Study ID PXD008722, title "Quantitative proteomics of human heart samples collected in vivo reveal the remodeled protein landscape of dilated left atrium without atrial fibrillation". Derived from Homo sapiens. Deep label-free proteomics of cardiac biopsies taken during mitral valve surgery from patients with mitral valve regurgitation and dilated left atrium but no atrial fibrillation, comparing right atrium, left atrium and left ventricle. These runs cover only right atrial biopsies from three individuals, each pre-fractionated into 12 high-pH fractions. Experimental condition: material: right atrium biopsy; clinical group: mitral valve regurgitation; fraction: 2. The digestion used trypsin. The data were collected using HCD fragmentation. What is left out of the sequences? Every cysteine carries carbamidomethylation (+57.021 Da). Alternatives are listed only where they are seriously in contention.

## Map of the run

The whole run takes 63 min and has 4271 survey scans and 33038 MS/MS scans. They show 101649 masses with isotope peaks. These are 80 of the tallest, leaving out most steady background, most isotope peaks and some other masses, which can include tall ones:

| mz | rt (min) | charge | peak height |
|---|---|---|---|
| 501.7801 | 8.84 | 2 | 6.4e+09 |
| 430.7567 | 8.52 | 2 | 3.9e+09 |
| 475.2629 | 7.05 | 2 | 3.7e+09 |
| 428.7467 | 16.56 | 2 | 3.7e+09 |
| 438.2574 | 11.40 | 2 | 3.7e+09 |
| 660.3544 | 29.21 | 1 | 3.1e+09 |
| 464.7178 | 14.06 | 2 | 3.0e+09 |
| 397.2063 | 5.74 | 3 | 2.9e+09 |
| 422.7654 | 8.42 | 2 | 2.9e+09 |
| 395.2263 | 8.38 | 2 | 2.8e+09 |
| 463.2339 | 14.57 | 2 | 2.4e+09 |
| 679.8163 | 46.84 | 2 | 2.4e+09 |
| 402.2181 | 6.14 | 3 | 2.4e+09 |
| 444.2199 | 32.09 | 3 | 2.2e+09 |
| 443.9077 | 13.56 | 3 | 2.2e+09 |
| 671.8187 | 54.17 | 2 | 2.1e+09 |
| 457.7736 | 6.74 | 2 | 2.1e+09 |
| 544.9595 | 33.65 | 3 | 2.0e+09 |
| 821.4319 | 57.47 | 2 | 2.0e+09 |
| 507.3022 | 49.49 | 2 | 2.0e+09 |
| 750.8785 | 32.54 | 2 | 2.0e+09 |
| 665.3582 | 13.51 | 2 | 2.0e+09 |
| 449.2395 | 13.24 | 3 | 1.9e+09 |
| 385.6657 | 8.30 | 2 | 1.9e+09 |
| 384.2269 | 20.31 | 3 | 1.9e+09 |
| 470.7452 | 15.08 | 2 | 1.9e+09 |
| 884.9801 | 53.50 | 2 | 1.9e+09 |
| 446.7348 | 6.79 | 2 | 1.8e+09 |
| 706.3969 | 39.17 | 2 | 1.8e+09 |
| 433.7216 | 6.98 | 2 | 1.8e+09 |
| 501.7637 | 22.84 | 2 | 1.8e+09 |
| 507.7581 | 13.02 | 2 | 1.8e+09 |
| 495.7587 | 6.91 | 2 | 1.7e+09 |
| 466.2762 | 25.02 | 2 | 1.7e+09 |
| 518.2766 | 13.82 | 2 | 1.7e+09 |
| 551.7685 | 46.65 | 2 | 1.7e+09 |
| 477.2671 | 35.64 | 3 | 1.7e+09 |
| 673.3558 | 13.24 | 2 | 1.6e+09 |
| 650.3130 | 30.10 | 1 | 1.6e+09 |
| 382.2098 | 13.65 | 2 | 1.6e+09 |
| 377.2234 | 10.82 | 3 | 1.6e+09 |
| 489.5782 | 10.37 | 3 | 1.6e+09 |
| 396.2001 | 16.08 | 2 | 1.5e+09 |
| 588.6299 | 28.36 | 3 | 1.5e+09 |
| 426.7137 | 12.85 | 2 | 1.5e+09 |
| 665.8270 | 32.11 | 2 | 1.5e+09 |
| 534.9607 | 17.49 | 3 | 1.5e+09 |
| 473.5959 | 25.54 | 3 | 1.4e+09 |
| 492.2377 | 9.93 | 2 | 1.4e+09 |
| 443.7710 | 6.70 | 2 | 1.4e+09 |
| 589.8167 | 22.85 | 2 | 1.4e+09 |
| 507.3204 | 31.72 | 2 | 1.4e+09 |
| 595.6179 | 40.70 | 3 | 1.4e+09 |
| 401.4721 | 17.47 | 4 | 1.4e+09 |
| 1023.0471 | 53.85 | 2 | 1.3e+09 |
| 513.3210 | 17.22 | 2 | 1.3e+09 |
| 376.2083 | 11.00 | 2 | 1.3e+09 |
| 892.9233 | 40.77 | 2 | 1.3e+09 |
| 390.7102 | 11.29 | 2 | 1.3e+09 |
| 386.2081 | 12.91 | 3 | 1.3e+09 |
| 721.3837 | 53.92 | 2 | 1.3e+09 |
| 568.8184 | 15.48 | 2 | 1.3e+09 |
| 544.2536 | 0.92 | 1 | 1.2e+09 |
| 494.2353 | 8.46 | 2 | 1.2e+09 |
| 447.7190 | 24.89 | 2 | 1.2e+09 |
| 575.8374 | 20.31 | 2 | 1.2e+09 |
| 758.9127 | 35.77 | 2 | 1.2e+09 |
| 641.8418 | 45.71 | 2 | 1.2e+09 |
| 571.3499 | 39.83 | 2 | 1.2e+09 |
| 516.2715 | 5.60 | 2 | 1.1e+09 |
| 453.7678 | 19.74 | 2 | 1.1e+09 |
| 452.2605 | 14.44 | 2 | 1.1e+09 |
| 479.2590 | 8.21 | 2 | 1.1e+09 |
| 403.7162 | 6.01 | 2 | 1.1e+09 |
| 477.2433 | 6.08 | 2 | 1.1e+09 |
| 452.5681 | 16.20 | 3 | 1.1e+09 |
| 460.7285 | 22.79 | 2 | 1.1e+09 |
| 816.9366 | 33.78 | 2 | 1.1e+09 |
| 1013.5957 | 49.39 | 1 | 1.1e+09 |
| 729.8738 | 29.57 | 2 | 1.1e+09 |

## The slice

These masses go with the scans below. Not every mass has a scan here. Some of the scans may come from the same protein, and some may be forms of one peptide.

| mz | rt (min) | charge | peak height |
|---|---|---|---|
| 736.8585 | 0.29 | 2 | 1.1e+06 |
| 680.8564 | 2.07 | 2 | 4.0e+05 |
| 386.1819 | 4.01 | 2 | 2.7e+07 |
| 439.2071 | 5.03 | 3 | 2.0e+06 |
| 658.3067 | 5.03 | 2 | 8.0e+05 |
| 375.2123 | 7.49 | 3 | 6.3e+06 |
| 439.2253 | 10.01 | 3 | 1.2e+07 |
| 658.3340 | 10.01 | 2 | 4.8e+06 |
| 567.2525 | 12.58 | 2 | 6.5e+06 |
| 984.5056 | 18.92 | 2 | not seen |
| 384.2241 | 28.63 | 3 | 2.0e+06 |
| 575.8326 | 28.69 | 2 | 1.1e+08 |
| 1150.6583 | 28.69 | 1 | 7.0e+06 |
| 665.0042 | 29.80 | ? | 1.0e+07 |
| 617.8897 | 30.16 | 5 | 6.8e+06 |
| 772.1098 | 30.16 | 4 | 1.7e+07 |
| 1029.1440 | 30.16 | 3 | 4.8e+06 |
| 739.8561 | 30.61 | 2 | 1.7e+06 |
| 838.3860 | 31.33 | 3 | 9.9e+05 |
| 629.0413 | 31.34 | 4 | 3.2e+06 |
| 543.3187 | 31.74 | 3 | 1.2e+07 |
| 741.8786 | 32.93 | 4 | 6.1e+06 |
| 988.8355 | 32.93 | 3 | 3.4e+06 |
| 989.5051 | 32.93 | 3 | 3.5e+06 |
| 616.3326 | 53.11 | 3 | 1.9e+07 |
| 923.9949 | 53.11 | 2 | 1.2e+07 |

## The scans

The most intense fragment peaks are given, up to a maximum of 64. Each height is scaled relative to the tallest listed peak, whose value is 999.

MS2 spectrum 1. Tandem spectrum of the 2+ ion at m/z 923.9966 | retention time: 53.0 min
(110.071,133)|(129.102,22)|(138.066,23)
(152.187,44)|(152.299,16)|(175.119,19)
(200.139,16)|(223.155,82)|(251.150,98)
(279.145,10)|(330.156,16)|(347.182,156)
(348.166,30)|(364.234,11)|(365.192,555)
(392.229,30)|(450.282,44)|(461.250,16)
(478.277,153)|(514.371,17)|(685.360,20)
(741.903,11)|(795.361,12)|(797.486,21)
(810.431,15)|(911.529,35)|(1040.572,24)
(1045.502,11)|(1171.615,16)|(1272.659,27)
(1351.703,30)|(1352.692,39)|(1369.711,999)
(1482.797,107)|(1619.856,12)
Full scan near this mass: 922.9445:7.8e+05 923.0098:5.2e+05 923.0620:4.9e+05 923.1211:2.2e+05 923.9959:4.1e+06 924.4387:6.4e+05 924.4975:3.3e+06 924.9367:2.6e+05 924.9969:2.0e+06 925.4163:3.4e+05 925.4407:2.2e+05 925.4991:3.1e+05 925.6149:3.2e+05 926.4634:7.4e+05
Annotated peaks: 175.119 (y1), 514.371 (y4), 797.486 (y7), 911.529 (y8), 1040.572 (y9), 1171.615 (y10), 1272.659 (y11), 1369.711 (y12), 685.360 (y12++), 1482.797 (y13), 741.903 (y13++), 1619.856 (y14), 810.431 (y14++), 365.192 (b3), 478.277 (b4), 1351.703 (y12-H2O), 1352.692 (y12-NH3), 347.182 (b3-H2O), 348.166 (b3-NH3), 461.250 (b4-NH3), 200.139 (a2), 450.282 (a4), 223.155 (int(LH-CO)), 251.150 (int(LH)), 364.234 (int(LHI)), 110.071 (imm(H))
Plausible peptides:
- NLHIPTMENGPELILR (prob. 0.99)
From: Branched-chain-amino-acid aminotransferase, mitochondrial (BCAT2, O15382)

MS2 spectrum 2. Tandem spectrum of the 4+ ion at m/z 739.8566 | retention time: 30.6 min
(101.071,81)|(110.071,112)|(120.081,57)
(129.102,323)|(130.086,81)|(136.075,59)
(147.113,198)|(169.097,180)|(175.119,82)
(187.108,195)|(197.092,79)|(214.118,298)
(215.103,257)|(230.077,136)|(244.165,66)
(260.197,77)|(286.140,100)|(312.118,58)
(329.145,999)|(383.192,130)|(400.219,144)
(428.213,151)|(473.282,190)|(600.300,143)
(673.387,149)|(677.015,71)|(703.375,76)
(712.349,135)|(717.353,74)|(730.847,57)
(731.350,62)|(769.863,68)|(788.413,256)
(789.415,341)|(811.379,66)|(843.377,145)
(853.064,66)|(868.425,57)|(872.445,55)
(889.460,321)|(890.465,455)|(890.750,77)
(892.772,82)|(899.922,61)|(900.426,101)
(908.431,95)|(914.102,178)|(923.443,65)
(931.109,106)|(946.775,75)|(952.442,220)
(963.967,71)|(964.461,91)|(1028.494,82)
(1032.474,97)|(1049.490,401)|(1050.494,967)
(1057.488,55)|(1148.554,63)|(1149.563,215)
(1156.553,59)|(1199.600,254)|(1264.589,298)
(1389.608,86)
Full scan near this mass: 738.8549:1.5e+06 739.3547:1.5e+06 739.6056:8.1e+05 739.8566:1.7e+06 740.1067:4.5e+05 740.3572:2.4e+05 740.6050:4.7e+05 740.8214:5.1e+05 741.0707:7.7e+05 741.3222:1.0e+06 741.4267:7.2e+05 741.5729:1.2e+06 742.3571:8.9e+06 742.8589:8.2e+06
Annotated peaks: 175.119 (y1), 473.282 (y4), 717.353 (y6), 1199.600 (y10), 600.300 (y10++), 712.349 (y12++), 769.863 (y13++), 843.377 (y14++), 899.922 (y15++), 914.102 (y23+++), 952.442 (y24+++), 215.103 (b2), 286.140 (b3), 1028.494 (b9), 1156.553 (b10), 811.379 (y14-CH4SO++), 197.092 (b2-H2O), 187.108 (a2), 101.071 (imm(Q)), 110.071 (imm(H)), 900.426 (y15++ M+1)
Plausible peptides:
- VDALERESQQLM(ox)DSHPEQKEDIGQR as its M+2 isotope (prob. 0.99)
From: Spectrin beta chain, erythrocytic (SPTB, P11277)

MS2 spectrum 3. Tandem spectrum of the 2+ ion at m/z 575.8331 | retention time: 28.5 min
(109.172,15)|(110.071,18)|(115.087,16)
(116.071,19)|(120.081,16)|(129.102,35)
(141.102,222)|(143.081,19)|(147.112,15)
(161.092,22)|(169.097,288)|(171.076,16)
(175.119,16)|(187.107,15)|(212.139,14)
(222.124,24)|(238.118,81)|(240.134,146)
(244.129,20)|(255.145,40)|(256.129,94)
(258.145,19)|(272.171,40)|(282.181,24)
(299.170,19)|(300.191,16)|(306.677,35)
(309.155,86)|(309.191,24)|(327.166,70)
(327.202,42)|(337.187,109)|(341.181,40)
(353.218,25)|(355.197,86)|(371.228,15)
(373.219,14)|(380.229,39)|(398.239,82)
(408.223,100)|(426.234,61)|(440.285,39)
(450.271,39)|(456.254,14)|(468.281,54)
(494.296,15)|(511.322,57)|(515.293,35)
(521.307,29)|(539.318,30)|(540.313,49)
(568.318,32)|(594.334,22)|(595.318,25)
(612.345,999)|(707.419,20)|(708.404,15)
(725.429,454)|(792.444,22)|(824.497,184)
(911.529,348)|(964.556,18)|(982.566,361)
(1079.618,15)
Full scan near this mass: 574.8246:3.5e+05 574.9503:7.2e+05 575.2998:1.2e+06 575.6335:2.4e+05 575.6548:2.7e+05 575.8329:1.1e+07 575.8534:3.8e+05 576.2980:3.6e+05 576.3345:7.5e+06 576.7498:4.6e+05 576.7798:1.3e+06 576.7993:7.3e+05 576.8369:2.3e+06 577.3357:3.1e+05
Annotated peaks: 175.119 (y1), 272.171 (y2), 373.219 (y3), 515.293 (y5), 612.345 (y6), 306.677 (y6++), 725.429 (y7), 824.497 (y8), 911.529 (y9), 982.566 (y10), 1079.618 (y11), 540.313 (y11++), 169.097 (b2), 240.134 (b3), 327.166 (b4), 426.234 (b5), 539.318 (b6), 255.145 (y2-NH3), 594.334 (y6-H2O), 595.318 (y6-NH3), 708.404 (y7-NH3), 964.556 (y10-H2O), 222.124 (b3-H2O), 309.155 (b4-H2O), 408.223 (b5-H2O), 521.307 (b6-H2O), 141.102 (a2), 212.139 (a3), 299.170 (a4), 398.239 (a5), 511.322 (a6), 115.087 (int(AA-CO)), 143.081 (int(AA)), 187.107 (int(SV)), 238.118 (int(PAS-H2O)), 244.129 (int(AAT)), 256.129 (int(PAS)), 258.145 (int(ASV)), 282.181 (int(LPA)), 300.191 (int(SVL)), 341.181 (int(PAAT)), 353.218 (int(LPAA)), 355.197 (int(PASV)), 371.228 (int(ASVL)), 468.281 (int(PASVL))
Plausible peptides:
- APASVLPAATPR (prob. 0.99)
From: cAMP-dependent protein kinase type II-alpha regulatory subunit (PRKAR2A, P13861)

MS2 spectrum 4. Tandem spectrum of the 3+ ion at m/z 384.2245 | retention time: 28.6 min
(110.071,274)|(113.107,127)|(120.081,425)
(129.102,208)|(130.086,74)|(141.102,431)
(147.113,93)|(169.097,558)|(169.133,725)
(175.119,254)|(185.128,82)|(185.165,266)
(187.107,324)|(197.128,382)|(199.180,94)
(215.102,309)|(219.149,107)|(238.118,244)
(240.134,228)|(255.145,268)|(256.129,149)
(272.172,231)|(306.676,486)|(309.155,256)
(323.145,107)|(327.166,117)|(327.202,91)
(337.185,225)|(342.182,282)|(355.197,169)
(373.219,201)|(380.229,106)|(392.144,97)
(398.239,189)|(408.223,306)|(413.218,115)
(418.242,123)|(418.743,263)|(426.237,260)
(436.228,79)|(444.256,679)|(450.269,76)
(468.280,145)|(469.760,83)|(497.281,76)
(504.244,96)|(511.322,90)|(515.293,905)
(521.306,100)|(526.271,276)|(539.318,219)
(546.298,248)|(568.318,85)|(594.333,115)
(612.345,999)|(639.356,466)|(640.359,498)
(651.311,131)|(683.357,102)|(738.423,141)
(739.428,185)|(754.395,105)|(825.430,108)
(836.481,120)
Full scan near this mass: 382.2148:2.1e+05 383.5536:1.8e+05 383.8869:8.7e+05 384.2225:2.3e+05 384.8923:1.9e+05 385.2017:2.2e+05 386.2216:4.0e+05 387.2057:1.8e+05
The same neutral mass as scan 3, in a different charge state and at about the same time. Shared peaks include scan 3's b5, b6, y1, y2, y3, y5, y6 and y6++.
Annotated peaks: 175.119 (y1), 272.172 (y2), 373.219 (y3), 444.256 (y4), 515.293 (y5), 612.345 (y6), 306.676 (y6++), 169.097 (b2), 240.134 (b3), 327.166 (b4), 426.237 (b5), 539.318 (b6), 255.145 (y2-NH3), 497.281 (y5-H2O), 594.333 (y6-H2O), 309.155 (b4-H2O), 408.223 (b5-H2O), 521.306 (b6-H2O), 141.102 (a2), 398.239 (a5), 511.322 (a6), 187.107 (int(SV)), 238.118 (int(PAS-H2O)), 256.129 (int(PAS)), 355.197 (int(PASV)), 468.280 (int(PASVL))
Plausible peptides:
- APASVLPAATPR (prob. 0.99)
From: cAMP-dependent protein kinase type II-alpha regulatory subunit (PRKAR2A, P13861)

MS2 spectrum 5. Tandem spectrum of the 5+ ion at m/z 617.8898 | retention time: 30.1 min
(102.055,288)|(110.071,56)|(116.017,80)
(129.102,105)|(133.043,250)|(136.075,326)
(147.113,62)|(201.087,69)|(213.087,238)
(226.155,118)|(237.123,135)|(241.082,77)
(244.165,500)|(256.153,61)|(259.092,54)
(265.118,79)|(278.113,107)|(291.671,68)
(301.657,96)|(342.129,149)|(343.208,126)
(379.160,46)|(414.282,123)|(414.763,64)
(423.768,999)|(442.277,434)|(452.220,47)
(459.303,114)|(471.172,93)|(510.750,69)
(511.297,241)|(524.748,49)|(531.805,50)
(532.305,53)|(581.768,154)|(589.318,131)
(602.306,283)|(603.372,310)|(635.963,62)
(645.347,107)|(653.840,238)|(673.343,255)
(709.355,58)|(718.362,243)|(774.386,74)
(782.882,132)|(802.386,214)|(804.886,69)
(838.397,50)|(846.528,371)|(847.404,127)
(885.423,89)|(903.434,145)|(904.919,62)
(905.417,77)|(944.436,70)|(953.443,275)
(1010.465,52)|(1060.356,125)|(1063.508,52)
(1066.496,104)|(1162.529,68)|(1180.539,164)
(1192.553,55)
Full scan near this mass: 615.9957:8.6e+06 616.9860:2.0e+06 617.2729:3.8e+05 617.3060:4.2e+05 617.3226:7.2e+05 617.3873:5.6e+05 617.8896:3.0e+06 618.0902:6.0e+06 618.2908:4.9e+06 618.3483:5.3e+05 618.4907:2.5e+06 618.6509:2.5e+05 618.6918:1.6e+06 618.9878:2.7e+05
Annotated peaks: 147.113 (y1), 244.165 (y2), 846.528 (y7), 423.768 (y7++), 531.805 (y9++), 589.318 (y10++), 653.840 (y11++), 718.362 (y12++), 782.882 (y13++), 847.404 (y14++), 904.919 (y15++), 953.443 (y16++), 635.963 (y16+++), 1010.465 (y17++), 343.208 (b3), 442.277 (b4), 602.306 (b5), 301.657 (b5++), 673.343 (b6), 802.386 (b7), 903.434 (b8), 452.220 (b8++), 1066.496 (b9), 1180.539 (b10), 129.102 (y1-H2O), 226.155 (y2-H2O), 709.355 (y12-H2O++), 838.397 (y14-H2O++), 944.436 (y16-H2O++), 885.423 (b8-H2O), 524.748 (b9-H2O++), 1162.529 (b10-H2O), 581.768 (b10-H2O++), 414.282 (a4), 645.347 (a6), 774.386 (a7), 201.087 (int(AE)), 213.087 (int(PD)), 237.123 (int(TY-CO)), 241.082 (int(EE-H2O)), 259.092 (int(EE)), 265.118 (int(TY)), 278.113 (int(YN)), 342.129 (int(PDE)), 379.160 (int(TYN)), 471.172 (int(PDEE)), 603.372 (int(PRVIH)), 102.055 (imm(E)), 110.071 (imm(H)), 133.043 (imm(C(cam))), 136.075 (imm(Y)), 532.305 (y9++ M+1), 905.417 (y15++ M+1)
Plausible peptides:
- RVSVCAETYNPDEEEEDTDPRVIHPK (prob. 0.99)
From: cAMP-dependent protein kinase type II-alpha regulatory subunit (PRKAR2A, P13861)

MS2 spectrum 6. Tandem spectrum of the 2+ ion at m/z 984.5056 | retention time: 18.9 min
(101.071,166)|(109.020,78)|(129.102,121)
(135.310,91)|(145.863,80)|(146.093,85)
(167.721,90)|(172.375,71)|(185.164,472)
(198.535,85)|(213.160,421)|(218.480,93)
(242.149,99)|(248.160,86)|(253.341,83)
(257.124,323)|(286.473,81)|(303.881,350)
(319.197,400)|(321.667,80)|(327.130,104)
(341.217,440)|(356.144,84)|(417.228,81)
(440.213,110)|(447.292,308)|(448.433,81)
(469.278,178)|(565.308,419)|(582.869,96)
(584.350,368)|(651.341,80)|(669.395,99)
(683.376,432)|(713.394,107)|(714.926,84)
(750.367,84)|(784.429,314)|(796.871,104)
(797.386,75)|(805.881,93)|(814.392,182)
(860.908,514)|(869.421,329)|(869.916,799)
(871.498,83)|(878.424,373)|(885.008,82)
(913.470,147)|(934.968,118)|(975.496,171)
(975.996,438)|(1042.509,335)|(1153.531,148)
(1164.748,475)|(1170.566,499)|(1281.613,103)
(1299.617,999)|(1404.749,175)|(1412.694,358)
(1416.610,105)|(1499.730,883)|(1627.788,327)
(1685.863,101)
Annotated peaks: 248.160 (y2), 319.197 (y3), 447.292 (y4), 584.350 (y5), 713.394 (y6), 784.429 (y7), 913.470 (y8), 1042.509 (y9), 1170.566 (y10), 1299.617 (y11), 1412.694 (y12), 1499.730 (y13), 750.367 (y13++), 1627.788 (y14), 814.392 (y14++), 878.424 (y15++), 934.968 (y16++), 213.160 (b2), 341.217 (b3), 469.278 (b4), 669.395 (b6), 129.102 (y1-H2O), 1153.531 (y10-NH3), 1281.613 (y11-H2O), 805.881 (y14-NH3++), 869.421 (y15-H2O++), 869.916 (y15-NH3++), 185.164 (a2), 975.496 (precursor-H2O++), 975.996 (precursor-NH3++), 242.149 (int(IQ)), 257.124 (int(QQ)), 101.071 (imm(Q))
Plausible peptides:
- VIQQSLEQEEAEHKATK (prob. 0.99)
From: Rho-associated protein kinase 2 (ROCK2, O75116)

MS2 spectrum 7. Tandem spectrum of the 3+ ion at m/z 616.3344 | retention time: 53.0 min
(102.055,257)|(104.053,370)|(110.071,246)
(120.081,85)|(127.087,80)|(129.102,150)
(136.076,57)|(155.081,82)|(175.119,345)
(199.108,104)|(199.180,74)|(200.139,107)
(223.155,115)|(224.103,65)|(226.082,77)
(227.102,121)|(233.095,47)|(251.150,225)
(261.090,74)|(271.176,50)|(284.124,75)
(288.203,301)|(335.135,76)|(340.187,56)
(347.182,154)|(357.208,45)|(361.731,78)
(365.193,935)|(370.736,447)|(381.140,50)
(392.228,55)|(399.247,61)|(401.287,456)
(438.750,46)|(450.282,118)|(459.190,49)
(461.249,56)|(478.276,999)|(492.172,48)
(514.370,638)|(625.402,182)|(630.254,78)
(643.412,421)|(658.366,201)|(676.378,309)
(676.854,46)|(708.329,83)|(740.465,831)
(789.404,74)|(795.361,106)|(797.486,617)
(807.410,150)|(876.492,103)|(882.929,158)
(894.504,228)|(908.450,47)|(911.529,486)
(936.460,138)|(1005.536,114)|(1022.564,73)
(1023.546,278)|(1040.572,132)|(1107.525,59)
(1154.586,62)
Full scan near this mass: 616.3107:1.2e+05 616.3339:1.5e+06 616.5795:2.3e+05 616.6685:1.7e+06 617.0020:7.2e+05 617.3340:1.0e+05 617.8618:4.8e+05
The same neutral mass as scan 1, in a different charge state and at about the same time. The peaks in common include scan 1's b3, b4, y1, y4, y7, y8 and y9.
Annotated peaks: 175.119 (y1), 288.203 (y2), 401.287 (y3), 514.370 (y4), 643.412 (y5), 740.465 (y6), 370.736 (y6++), 797.486 (y7), 399.247 (y7++), 911.529 (y8), 1040.572 (y9), 365.193 (b3), 478.276 (b4), 676.378 (b6), 807.410 (b7), 936.460 (b8), 1107.525 (b10), 271.176 (y2-NH3), 625.402 (y5-H2O), 361.731 (y6-H2O++), 894.504 (y8-NH3), 1022.564 (y9-H2O), 1023.546 (y9-NH3), 1154.586 (y10-NH3), 347.182 (b3-H2O), 461.249 (b4-NH3), 658.366 (b6-H2O), 789.404 (b7-H2O), 200.139 (a2), 450.282 (a4), 127.087 (int(GP-CO)), 155.081 (int(GP)), 199.108 (int(PT)), 223.155 (int(LH-CO)), 227.102 (int(PE)), 233.095 (int(TM)), 251.150 (int(LH)), 261.090 (int(ME)), 284.124 (int(GPE)), 340.187 (int(PEL)), 459.190 (int(PTME)), 630.254 (int(PTMENG)), 102.055 (imm(E)), 104.053 (imm(M)), 110.071 (imm(H))
Plausible peptides:
- NLHIPTMENGPELILR (prob. 0.99)
From: Branched-chain-amino-acid aminotransferase, mitochondrial (BCAT2, O15382)

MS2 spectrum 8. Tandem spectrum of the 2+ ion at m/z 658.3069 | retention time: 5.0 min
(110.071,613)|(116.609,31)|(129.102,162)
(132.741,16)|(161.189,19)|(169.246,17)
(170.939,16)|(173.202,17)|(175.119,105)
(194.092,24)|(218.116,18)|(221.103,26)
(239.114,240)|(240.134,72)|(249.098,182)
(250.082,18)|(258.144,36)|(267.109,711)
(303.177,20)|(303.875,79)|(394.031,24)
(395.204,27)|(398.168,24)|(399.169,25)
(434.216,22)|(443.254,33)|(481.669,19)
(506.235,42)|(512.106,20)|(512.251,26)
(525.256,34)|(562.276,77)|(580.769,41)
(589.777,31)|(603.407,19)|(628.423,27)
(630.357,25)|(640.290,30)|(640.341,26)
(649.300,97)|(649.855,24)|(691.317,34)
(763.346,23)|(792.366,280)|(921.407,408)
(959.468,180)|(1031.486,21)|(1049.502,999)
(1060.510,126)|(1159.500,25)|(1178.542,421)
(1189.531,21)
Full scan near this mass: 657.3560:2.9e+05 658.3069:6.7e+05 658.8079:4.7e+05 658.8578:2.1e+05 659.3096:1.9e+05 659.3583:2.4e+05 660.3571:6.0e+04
Annotated peaks: 175.119 (y1), 303.177 (y2), 434.216 (y3), 562.276 (y4), 691.317 (y5), 792.366 (y6), 921.407 (y7), 1049.502 (y8), 525.256 (y8++), 1178.542 (y9), 589.777 (y9++), 267.109 (b2), 395.204 (b3), 1031.486 (y8-H2O), 580.769 (y9-H2O++), 249.098 (b2-H2O), 506.235 (b4-H2O), 239.114 (a2), 649.300 (precursor-H2O++), 240.134 (int(EK-H2O)), 258.144 (int(EK)), 110.071 (imm(H))
Plausible peptides:
- HEKETEQMQR (prob. 0.99)
From: STE20-like serine/threonine-protein kinase (SLK, Q9H2G2)

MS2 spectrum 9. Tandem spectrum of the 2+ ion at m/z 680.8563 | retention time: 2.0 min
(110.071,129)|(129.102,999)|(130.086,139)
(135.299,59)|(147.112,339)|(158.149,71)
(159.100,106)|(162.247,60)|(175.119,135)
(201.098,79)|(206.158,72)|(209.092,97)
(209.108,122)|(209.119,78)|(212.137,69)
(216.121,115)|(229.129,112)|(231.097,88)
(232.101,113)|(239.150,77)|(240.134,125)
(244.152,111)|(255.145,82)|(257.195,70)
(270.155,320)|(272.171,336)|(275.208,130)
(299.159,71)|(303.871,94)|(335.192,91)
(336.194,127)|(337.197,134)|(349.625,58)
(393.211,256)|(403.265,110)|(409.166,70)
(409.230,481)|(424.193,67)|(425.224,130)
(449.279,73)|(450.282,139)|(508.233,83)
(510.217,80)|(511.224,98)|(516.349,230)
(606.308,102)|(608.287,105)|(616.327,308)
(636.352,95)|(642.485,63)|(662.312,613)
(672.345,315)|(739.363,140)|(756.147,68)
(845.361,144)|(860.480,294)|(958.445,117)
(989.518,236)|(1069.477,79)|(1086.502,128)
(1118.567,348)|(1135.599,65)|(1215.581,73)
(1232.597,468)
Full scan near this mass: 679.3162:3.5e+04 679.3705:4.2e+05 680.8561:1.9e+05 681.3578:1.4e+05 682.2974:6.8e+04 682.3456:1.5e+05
Annotated peaks: 147.112 (y1), 275.208 (y2), 403.265 (y3), 516.349 (y4), 860.480 (y7), 989.518 (y8), 1118.567 (y9), 1232.597 (y10), 845.361 (b7), 958.445 (b8), 1086.502 (b9), 129.102 (y1-H2O), 130.086 (y1-NH3), 257.195 (y2-H2O), 1215.581 (y10-NH3), 1069.477 (b9-NH3), 672.345 (precursor-NH3++)
Plausible peptides:
- KNEESQEIQKK (prob. 0.99)
From: Rho-associated protein kinase 2 (ROCK2, O75116)

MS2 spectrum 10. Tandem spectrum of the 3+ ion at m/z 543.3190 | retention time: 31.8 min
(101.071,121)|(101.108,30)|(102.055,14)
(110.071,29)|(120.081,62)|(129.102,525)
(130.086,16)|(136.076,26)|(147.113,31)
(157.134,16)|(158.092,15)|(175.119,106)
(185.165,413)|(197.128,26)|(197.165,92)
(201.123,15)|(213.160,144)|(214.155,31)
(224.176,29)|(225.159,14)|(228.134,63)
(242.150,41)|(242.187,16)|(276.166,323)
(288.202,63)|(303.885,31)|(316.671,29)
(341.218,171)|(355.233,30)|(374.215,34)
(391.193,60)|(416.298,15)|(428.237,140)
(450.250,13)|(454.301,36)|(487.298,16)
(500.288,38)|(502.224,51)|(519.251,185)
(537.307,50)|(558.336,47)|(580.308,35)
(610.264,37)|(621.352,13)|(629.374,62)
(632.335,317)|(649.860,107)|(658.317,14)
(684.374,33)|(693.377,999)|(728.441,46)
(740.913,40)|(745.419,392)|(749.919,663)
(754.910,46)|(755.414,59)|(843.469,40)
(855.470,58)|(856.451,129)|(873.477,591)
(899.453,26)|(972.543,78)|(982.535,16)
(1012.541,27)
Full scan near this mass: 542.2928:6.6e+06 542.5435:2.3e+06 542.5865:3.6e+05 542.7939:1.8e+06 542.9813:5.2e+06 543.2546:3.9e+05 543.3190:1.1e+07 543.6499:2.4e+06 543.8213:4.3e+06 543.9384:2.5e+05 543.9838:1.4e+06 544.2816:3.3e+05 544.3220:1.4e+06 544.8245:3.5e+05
Annotated peaks: 175.119 (y1), 374.215 (y3), 487.298 (y4), 558.336 (y5), 629.374 (y6), 728.441 (y7), 843.469 (y8), 500.288 (y9++), 621.352 (y11++), 649.860 (y12++), 693.377 (y13++), 749.919 (y14++), 242.187 (b2), 450.250 (b8++), 158.092 (y1-NH3), 982.535 (y9-NH3), 684.374 (y13-H2O++), 740.913 (y14-H2O++), 224.176 (b2-H2O), 225.159 (b2-NH3), 101.108 (a1), 537.307 (precursor-NH3+++), 242.150 (int(VAA)), 355.233 (int(VAAI)), 101.071 (imm(Q)), 102.055 (imm(E))
Plausible peptides:
- KLSGLERDVAAIQAR as its M+1 isotope (prob. 0.90)
From: Spectrin beta chain, erythrocytic (SPTB, P11277)

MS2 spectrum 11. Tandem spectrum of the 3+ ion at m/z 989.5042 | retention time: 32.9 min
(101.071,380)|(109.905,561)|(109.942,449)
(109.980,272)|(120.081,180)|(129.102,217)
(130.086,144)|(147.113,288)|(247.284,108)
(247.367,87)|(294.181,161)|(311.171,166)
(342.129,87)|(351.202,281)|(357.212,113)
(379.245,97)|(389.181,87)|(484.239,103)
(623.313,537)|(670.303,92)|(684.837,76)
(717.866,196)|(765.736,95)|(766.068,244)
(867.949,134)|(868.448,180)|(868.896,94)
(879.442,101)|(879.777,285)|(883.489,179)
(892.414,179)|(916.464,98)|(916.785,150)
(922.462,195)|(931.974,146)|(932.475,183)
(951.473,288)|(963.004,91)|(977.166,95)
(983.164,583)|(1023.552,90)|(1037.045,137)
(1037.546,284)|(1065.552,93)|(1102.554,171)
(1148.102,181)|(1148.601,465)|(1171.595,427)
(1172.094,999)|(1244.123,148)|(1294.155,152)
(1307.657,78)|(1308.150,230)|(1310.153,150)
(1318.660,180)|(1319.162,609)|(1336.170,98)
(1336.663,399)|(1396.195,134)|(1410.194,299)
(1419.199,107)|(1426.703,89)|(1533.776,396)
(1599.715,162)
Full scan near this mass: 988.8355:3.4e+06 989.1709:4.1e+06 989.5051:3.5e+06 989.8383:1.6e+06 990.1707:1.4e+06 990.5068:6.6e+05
Annotated peaks: 147.113 (y1), 294.181 (y2), 351.202 (y3), 623.313 (y6), 892.414 (y9), 1102.554 (y11), 1148.102 (y21++), 1318.660 (y24++), 879.442 (y24+++), 670.303 (b6), 867.949 (b15++), 931.974 (b16++), 1037.045 (b18++), 1065.552 (b19++), 1171.595 (b21++), 1307.657 (b24++), 1336.170 (b25++), 129.102 (y1-H2O), 130.086 (y1-NH3), 1310.153 (y24-NH3++), 311.171 (b3-H2O), 983.164 (precursor-NH3+++), 342.129 (int(PED)), 101.071 (imm(Q)), 120.081 (imm(F)), 868.448 (b15++ M+1), 879.777 (y24+++ M+1), 932.475 (b16++ M+1), 1037.546 (b18++ M+1), 1148.601 (y21++ M+1), 1172.094 (b21++ M+1), 1308.150 (b24++ M+1), 1319.162 (y24++ M+1), 1336.663 (b25++ M+1)
Plausible peptides:
- ISQPEDSRQPNNVIRQPLGPDGSQGFK as its M+2 isotope (prob. 0.90)
From: SUZ RNA-binding domain-containing (SZRD1, Q7Z422)

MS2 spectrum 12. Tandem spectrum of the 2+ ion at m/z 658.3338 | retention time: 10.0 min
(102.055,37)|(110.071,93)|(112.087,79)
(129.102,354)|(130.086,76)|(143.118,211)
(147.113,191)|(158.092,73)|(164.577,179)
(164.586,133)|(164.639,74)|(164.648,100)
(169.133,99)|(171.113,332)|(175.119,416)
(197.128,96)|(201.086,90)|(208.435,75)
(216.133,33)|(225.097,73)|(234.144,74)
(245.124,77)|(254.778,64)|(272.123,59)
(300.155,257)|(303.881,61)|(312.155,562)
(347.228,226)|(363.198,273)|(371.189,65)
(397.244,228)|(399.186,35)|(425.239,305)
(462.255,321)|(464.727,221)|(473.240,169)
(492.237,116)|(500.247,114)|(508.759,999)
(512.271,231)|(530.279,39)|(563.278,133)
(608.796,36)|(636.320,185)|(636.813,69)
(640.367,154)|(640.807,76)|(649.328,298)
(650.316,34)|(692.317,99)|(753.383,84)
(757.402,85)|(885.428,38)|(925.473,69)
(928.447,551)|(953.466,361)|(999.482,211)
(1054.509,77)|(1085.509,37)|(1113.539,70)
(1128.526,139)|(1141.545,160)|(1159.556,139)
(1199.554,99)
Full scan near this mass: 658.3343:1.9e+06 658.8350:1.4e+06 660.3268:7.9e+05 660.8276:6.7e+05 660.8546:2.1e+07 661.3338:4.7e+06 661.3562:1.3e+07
Annotated peaks: 175.119 (y1), 363.198 (y3), 492.237 (y4), 563.278 (y5), 692.317 (y6), 473.240 (y8++), 508.759 (y9++), 608.796 (y11++), 171.113 (b2), 300.155 (b3), 371.189 (b4), 753.383 (b7), 953.466 (b9), 1054.509 (b10), 1141.545 (b11), 158.092 (y1-NH3), 245.124 (y2-NH3), 928.447 (y8-NH3), 464.727 (y8-NH3++), 999.482 (y9-NH3), 500.247 (y9-NH3++), 1128.526 (y10-NH3), 1199.554 (y11-NH3), 143.118 (a2), 925.473 (a9), 649.328 (precursor-H2O++), 201.086 (int(AE)), 272.123 (int(AEA)), 102.055 (imm(E)), 112.087 (imm(R-NH3))
Plausible peptides:
- VAEAPREAETSR (prob. 0.99)
From: Armadillo repeat-containing X-linked protein 2 (ARMCX2, Q7L311)

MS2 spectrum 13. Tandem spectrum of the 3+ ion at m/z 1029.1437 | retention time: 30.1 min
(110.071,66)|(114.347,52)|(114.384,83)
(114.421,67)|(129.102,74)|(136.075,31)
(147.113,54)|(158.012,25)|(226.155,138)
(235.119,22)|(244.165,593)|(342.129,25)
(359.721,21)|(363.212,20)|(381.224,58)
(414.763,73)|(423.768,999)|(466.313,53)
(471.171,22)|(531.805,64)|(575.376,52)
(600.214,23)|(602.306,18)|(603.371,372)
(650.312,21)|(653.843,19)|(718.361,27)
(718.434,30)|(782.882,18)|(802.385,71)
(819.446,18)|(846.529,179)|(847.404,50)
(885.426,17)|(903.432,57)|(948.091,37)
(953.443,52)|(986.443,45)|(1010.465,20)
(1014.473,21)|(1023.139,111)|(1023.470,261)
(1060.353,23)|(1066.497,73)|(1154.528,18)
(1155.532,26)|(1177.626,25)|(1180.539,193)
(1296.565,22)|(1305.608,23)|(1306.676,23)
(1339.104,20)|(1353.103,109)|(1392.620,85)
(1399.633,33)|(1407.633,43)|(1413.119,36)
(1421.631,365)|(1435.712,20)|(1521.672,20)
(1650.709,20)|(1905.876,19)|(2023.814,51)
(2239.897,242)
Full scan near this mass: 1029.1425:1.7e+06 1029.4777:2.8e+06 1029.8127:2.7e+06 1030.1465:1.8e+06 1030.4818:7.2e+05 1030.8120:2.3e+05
Same neutral mass as scan 5, in a different charge state and at about the same time. Recurring here: that scan's y7++, y9++, y11++, y12++, y13++, y14++, y16++ and y17++.
Annotated peaks: 147.113 (y1), 244.165 (y2), 381.224 (y3), 846.529 (y7), 423.768 (y7++), 531.805 (y9++), 1177.626 (y10), 1306.676 (y11), 653.843 (y11++), 1435.712 (y12), 718.361 (y12++), 782.882 (y13++), 847.404 (y14++), 1905.876 (y16), 953.443 (y16++), 1010.465 (y17++), 602.306 (b5), 802.385 (b7), 903.432 (b8), 1066.497 (b9), 1180.539 (b10), 1392.620 (b12), 1521.672 (b13), 1650.709 (b14), 2023.814 (b17), 2239.897 (b19), 1296.565 (b22++), 1353.103 (b23++), 1421.631 (b24++), 129.102 (y1-H2O), 226.155 (y2-H2O), 363.212 (y3-H2O), 885.426 (b8-H2O), 1413.119 (b24-NH3++), 1023.139 (precursor-H2O+++), 1023.470 (precursor-NH3+++), 235.119 (int(HP)), 342.129 (int(PDE)), 466.313 (int(PRVI)), 471.171 (int(PDEE)), 600.214 (int(PDEEE)), 603.371 (int(PRVIH)), 110.071 (imm(H)), 136.075 (imm(Y))
Plausible peptides:
- RVSVCAETYNPDEEEEDTDPRVIHPK (prob. 0.99)
From: cAMP-dependent protein kinase type II-alpha regulatory subunit (PRKAR2A, P13861)

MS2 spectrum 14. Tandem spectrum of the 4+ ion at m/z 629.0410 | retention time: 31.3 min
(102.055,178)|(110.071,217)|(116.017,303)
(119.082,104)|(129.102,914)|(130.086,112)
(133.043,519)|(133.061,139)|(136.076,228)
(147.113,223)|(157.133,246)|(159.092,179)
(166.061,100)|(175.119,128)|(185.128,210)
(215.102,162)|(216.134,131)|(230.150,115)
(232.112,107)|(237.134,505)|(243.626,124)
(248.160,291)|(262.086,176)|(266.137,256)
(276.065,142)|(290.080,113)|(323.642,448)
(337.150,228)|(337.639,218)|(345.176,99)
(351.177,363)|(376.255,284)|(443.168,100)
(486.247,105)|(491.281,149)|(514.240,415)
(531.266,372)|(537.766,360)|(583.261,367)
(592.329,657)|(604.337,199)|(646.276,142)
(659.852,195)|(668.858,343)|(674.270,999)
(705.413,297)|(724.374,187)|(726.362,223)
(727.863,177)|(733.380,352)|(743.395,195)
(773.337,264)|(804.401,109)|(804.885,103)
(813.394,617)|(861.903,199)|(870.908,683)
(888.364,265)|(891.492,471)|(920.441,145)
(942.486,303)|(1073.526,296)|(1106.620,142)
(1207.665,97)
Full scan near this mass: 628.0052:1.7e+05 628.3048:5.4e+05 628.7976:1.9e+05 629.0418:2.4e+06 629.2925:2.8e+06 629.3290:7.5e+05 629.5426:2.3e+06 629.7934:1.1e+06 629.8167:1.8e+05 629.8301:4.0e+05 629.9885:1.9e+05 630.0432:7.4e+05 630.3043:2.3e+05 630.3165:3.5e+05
Annotated peaks: 147.113 (y1), 248.160 (y2), 376.255 (y3), 491.281 (y4), 592.329 (y5), 705.413 (y6), 891.492 (y7), 1106.620 (y9), 1207.665 (y10), 604.337 (y10++), 668.858 (y11++), 733.380 (y12++), 813.394 (y13++), 870.908 (y14++), 920.441 (y15++), 237.134 (b2), 351.177 (b3), 514.240 (b4), 674.270 (b5), 337.639 (b5++), 773.337 (b6), 888.364 (b7), 129.102 (y1-H2O), 130.086 (y1-NH3), 230.150 (y2-H2O), 659.852 (y11-H2O++), 724.374 (y12-H2O++), 804.885 (y13-NH3++), 861.903 (y14-H2O++), 486.247 (a4), 646.276 (a5), 215.102 (int(VD)), 216.134 (int(SK)), 262.086 (int(CE-CO)), 276.065 (int(DC)), 290.080 (int(CE)), 345.176 (int(TDK)), 102.055 (imm(E)), 110.071 (imm(H)), 133.043 (imm(C(cam))), 136.076 (imm(Y)), 159.092 (imm(W))
Plausible peptides:
- VHNYCVDCEETSKWITDKTK (prob. 0.99)
From: Spectrin beta chain, erythrocytic (SPTB, P11277)

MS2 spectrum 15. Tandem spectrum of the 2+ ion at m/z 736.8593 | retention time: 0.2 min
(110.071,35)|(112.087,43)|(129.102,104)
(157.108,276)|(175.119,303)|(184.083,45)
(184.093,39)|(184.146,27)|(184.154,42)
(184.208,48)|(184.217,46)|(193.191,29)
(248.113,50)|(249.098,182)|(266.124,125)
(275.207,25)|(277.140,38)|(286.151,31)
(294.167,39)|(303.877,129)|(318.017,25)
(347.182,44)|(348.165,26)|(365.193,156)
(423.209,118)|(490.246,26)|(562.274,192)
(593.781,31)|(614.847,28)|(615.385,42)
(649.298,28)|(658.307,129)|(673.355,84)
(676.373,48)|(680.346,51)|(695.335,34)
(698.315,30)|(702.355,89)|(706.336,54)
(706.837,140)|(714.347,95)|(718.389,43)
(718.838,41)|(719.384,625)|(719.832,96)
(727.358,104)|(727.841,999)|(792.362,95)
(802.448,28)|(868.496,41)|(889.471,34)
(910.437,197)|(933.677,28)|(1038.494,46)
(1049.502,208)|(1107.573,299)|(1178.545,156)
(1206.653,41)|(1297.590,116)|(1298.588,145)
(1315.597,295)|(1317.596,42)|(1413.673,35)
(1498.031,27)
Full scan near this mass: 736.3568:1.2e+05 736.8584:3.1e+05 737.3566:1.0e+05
Annotated peaks: 175.119 (y1), 562.274 (y4), 792.362 (y6), 1049.502 (y8), 1178.545 (y9), 1315.597 (y10), 658.307 (y10++), 294.167 (b2), 423.209 (b3), 680.346 (b5), 910.437 (b7), 1038.494 (b8), 1297.590 (b10), 649.298 (b10++), 157.108 (y1-H2O), 286.151 (y2-NH3), 1298.588 (y10-NH3), 277.140 (b2-NH3), 727.841 (precursor-NH3++), 110.071 (imm(H)), 112.087 (imm(R-NH3))
Plausible peptides:
- RHEKETEQMQR as its M+1 isotope (prob. 0.99)
From: STE20-like serine/threonine-protein kinase (SLK, Q9H2G2)

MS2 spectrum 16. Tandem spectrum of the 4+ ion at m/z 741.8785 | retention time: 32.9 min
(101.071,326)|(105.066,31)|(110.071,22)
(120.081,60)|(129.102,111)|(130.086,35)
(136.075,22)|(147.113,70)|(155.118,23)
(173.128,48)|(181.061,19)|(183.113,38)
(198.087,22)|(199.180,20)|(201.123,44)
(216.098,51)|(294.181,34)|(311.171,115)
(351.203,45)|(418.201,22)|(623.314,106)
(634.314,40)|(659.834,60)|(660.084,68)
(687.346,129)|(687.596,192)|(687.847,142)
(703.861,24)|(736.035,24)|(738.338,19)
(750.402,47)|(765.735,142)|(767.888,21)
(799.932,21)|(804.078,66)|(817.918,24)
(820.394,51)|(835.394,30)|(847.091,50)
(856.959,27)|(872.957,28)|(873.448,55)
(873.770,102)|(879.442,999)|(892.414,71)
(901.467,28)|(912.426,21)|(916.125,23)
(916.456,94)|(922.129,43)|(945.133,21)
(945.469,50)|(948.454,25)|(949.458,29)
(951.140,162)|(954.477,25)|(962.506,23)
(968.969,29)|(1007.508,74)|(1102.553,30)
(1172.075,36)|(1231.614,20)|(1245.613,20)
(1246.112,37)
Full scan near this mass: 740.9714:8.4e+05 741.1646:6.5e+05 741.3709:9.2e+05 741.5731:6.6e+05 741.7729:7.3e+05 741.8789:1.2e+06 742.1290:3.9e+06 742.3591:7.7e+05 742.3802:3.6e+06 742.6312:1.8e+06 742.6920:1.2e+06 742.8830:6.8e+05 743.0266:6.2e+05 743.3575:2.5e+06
Annotated peaks: 147.113 (y1), 294.181 (y2), 351.203 (y3), 623.314 (y6), 738.338 (y7), 835.394 (y8), 418.201 (y8++), 892.414 (y9), 1102.553 (y11), 750.402 (y14++), 799.932 (y15++), 856.959 (y16++), 962.506 (y18++), 765.735 (y21+++), 804.078 (y22+++), 847.091 (y23+++), 879.442 (y24+++), 659.834 (y24++++), 922.129 (y25+++), 951.140 (y26+++), 201.123 (b2), 129.102 (y1-H2O), 130.086 (y1-NH3), 183.113 (b2-H2O), 311.171 (b3-H2O), 173.128 (a2), 198.087 (int(SQ-H2O)), 216.098 (int(SQ)), 101.071 (imm(Q)), 120.081 (imm(F)), 660.084 (y24++++ M+1)
Plausible peptides:
- ISQPEDSRQPNNVIRQPLGPDGSQGFK (prob. 0.99)
From: SUZ RNA-binding domain-containing (SZRD1, Q7Z422)

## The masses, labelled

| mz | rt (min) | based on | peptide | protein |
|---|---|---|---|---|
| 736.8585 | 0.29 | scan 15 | RHEKETEQMQR as its M+1 isotope | SLK |
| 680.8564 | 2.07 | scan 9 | KNEESQEIQKK | ROCK2 |
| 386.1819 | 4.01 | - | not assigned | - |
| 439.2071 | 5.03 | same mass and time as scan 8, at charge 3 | HEKETEQMQR | SLK |
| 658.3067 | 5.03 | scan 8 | HEKETEQMQR | SLK |
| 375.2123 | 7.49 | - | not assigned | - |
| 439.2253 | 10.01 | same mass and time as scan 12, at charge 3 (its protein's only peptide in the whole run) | VAEAPREAETSR | ARMCX2 (rests on one peptide) |
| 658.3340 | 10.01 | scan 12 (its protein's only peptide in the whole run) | VAEAPREAETSR | ARMCX2 (rests on one peptide) |
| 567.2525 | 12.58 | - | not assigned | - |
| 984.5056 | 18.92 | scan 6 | VIQQSLEQEEAEHKATK | ROCK2 |
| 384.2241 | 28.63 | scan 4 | APASVLPAATPR | PRKAR2A |
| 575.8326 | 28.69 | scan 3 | APASVLPAATPR | PRKAR2A |
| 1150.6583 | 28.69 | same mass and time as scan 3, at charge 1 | APASVLPAATPR | PRKAR2A |
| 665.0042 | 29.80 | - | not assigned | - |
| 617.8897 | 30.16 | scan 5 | RVSVCAETYNPDEEEEDTDPRVIHPK | PRKAR2A |
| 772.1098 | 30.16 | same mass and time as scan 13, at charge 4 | RVSVCAETYNPDEEEEDTDPRVIHPK | PRKAR2A |
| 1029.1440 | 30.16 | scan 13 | RVSVCAETYNPDEEEEDTDPRVIHPK | PRKAR2A |
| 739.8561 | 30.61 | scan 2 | VDALERESQQLM(ox)DSHPEQKEDIGQR as its M+2 isotope | SPTB |
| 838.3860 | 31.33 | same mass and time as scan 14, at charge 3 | VHNYCVDCEETSKWITDKTK | SPTB |
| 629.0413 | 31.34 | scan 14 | VHNYCVDCEETSKWITDKTK | SPTB |
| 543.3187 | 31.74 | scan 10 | KLSGLERDVAAIQAR as its M+1 isotope | SPTB |
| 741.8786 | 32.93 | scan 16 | ISQPEDSRQPNNVIRQPLGPDGSQGFK | SZRD1 |
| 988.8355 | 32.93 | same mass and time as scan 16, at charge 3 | ISQPEDSRQPNNVIRQPLGPDGSQGFK | SZRD1 |
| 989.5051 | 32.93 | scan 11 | ISQPEDSRQPNNVIRQPLGPDGSQGFK as its M+2 isotope | SZRD1 |
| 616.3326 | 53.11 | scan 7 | NLHIPTMENGPELILR | BCAT2 |
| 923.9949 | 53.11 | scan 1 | NLHIPTMENGPELILR | BCAT2 |

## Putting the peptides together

- Scans 2, 10 and 14: 3 peptides of Spectrin beta chain, erythrocytic (SPTB, P11277). These scans cover residues 956-975 and 996-1035 of its 2137 residues.
- Scans 3, 4, 5 and 13: 2 peptides of cAMP-dependent protein kinase type II-alpha regulatory subunit (PRKAR2A, P13861). These scans cover residues 45-56 and 97-122 of its 404 residues.
- Scans 6 and 9: 2 peptides of Rho-associated protein kinase 2 (ROCK2, O75116). These scans cover residues 438-448 and 696-712 of its 1388 residues.
- Scans 8 and 15: 2 peptides of STE20-like serine/threonine-protein kinase (SLK, Q9H2G2). These scans cover residues 1041-1051 of its 1235 residues.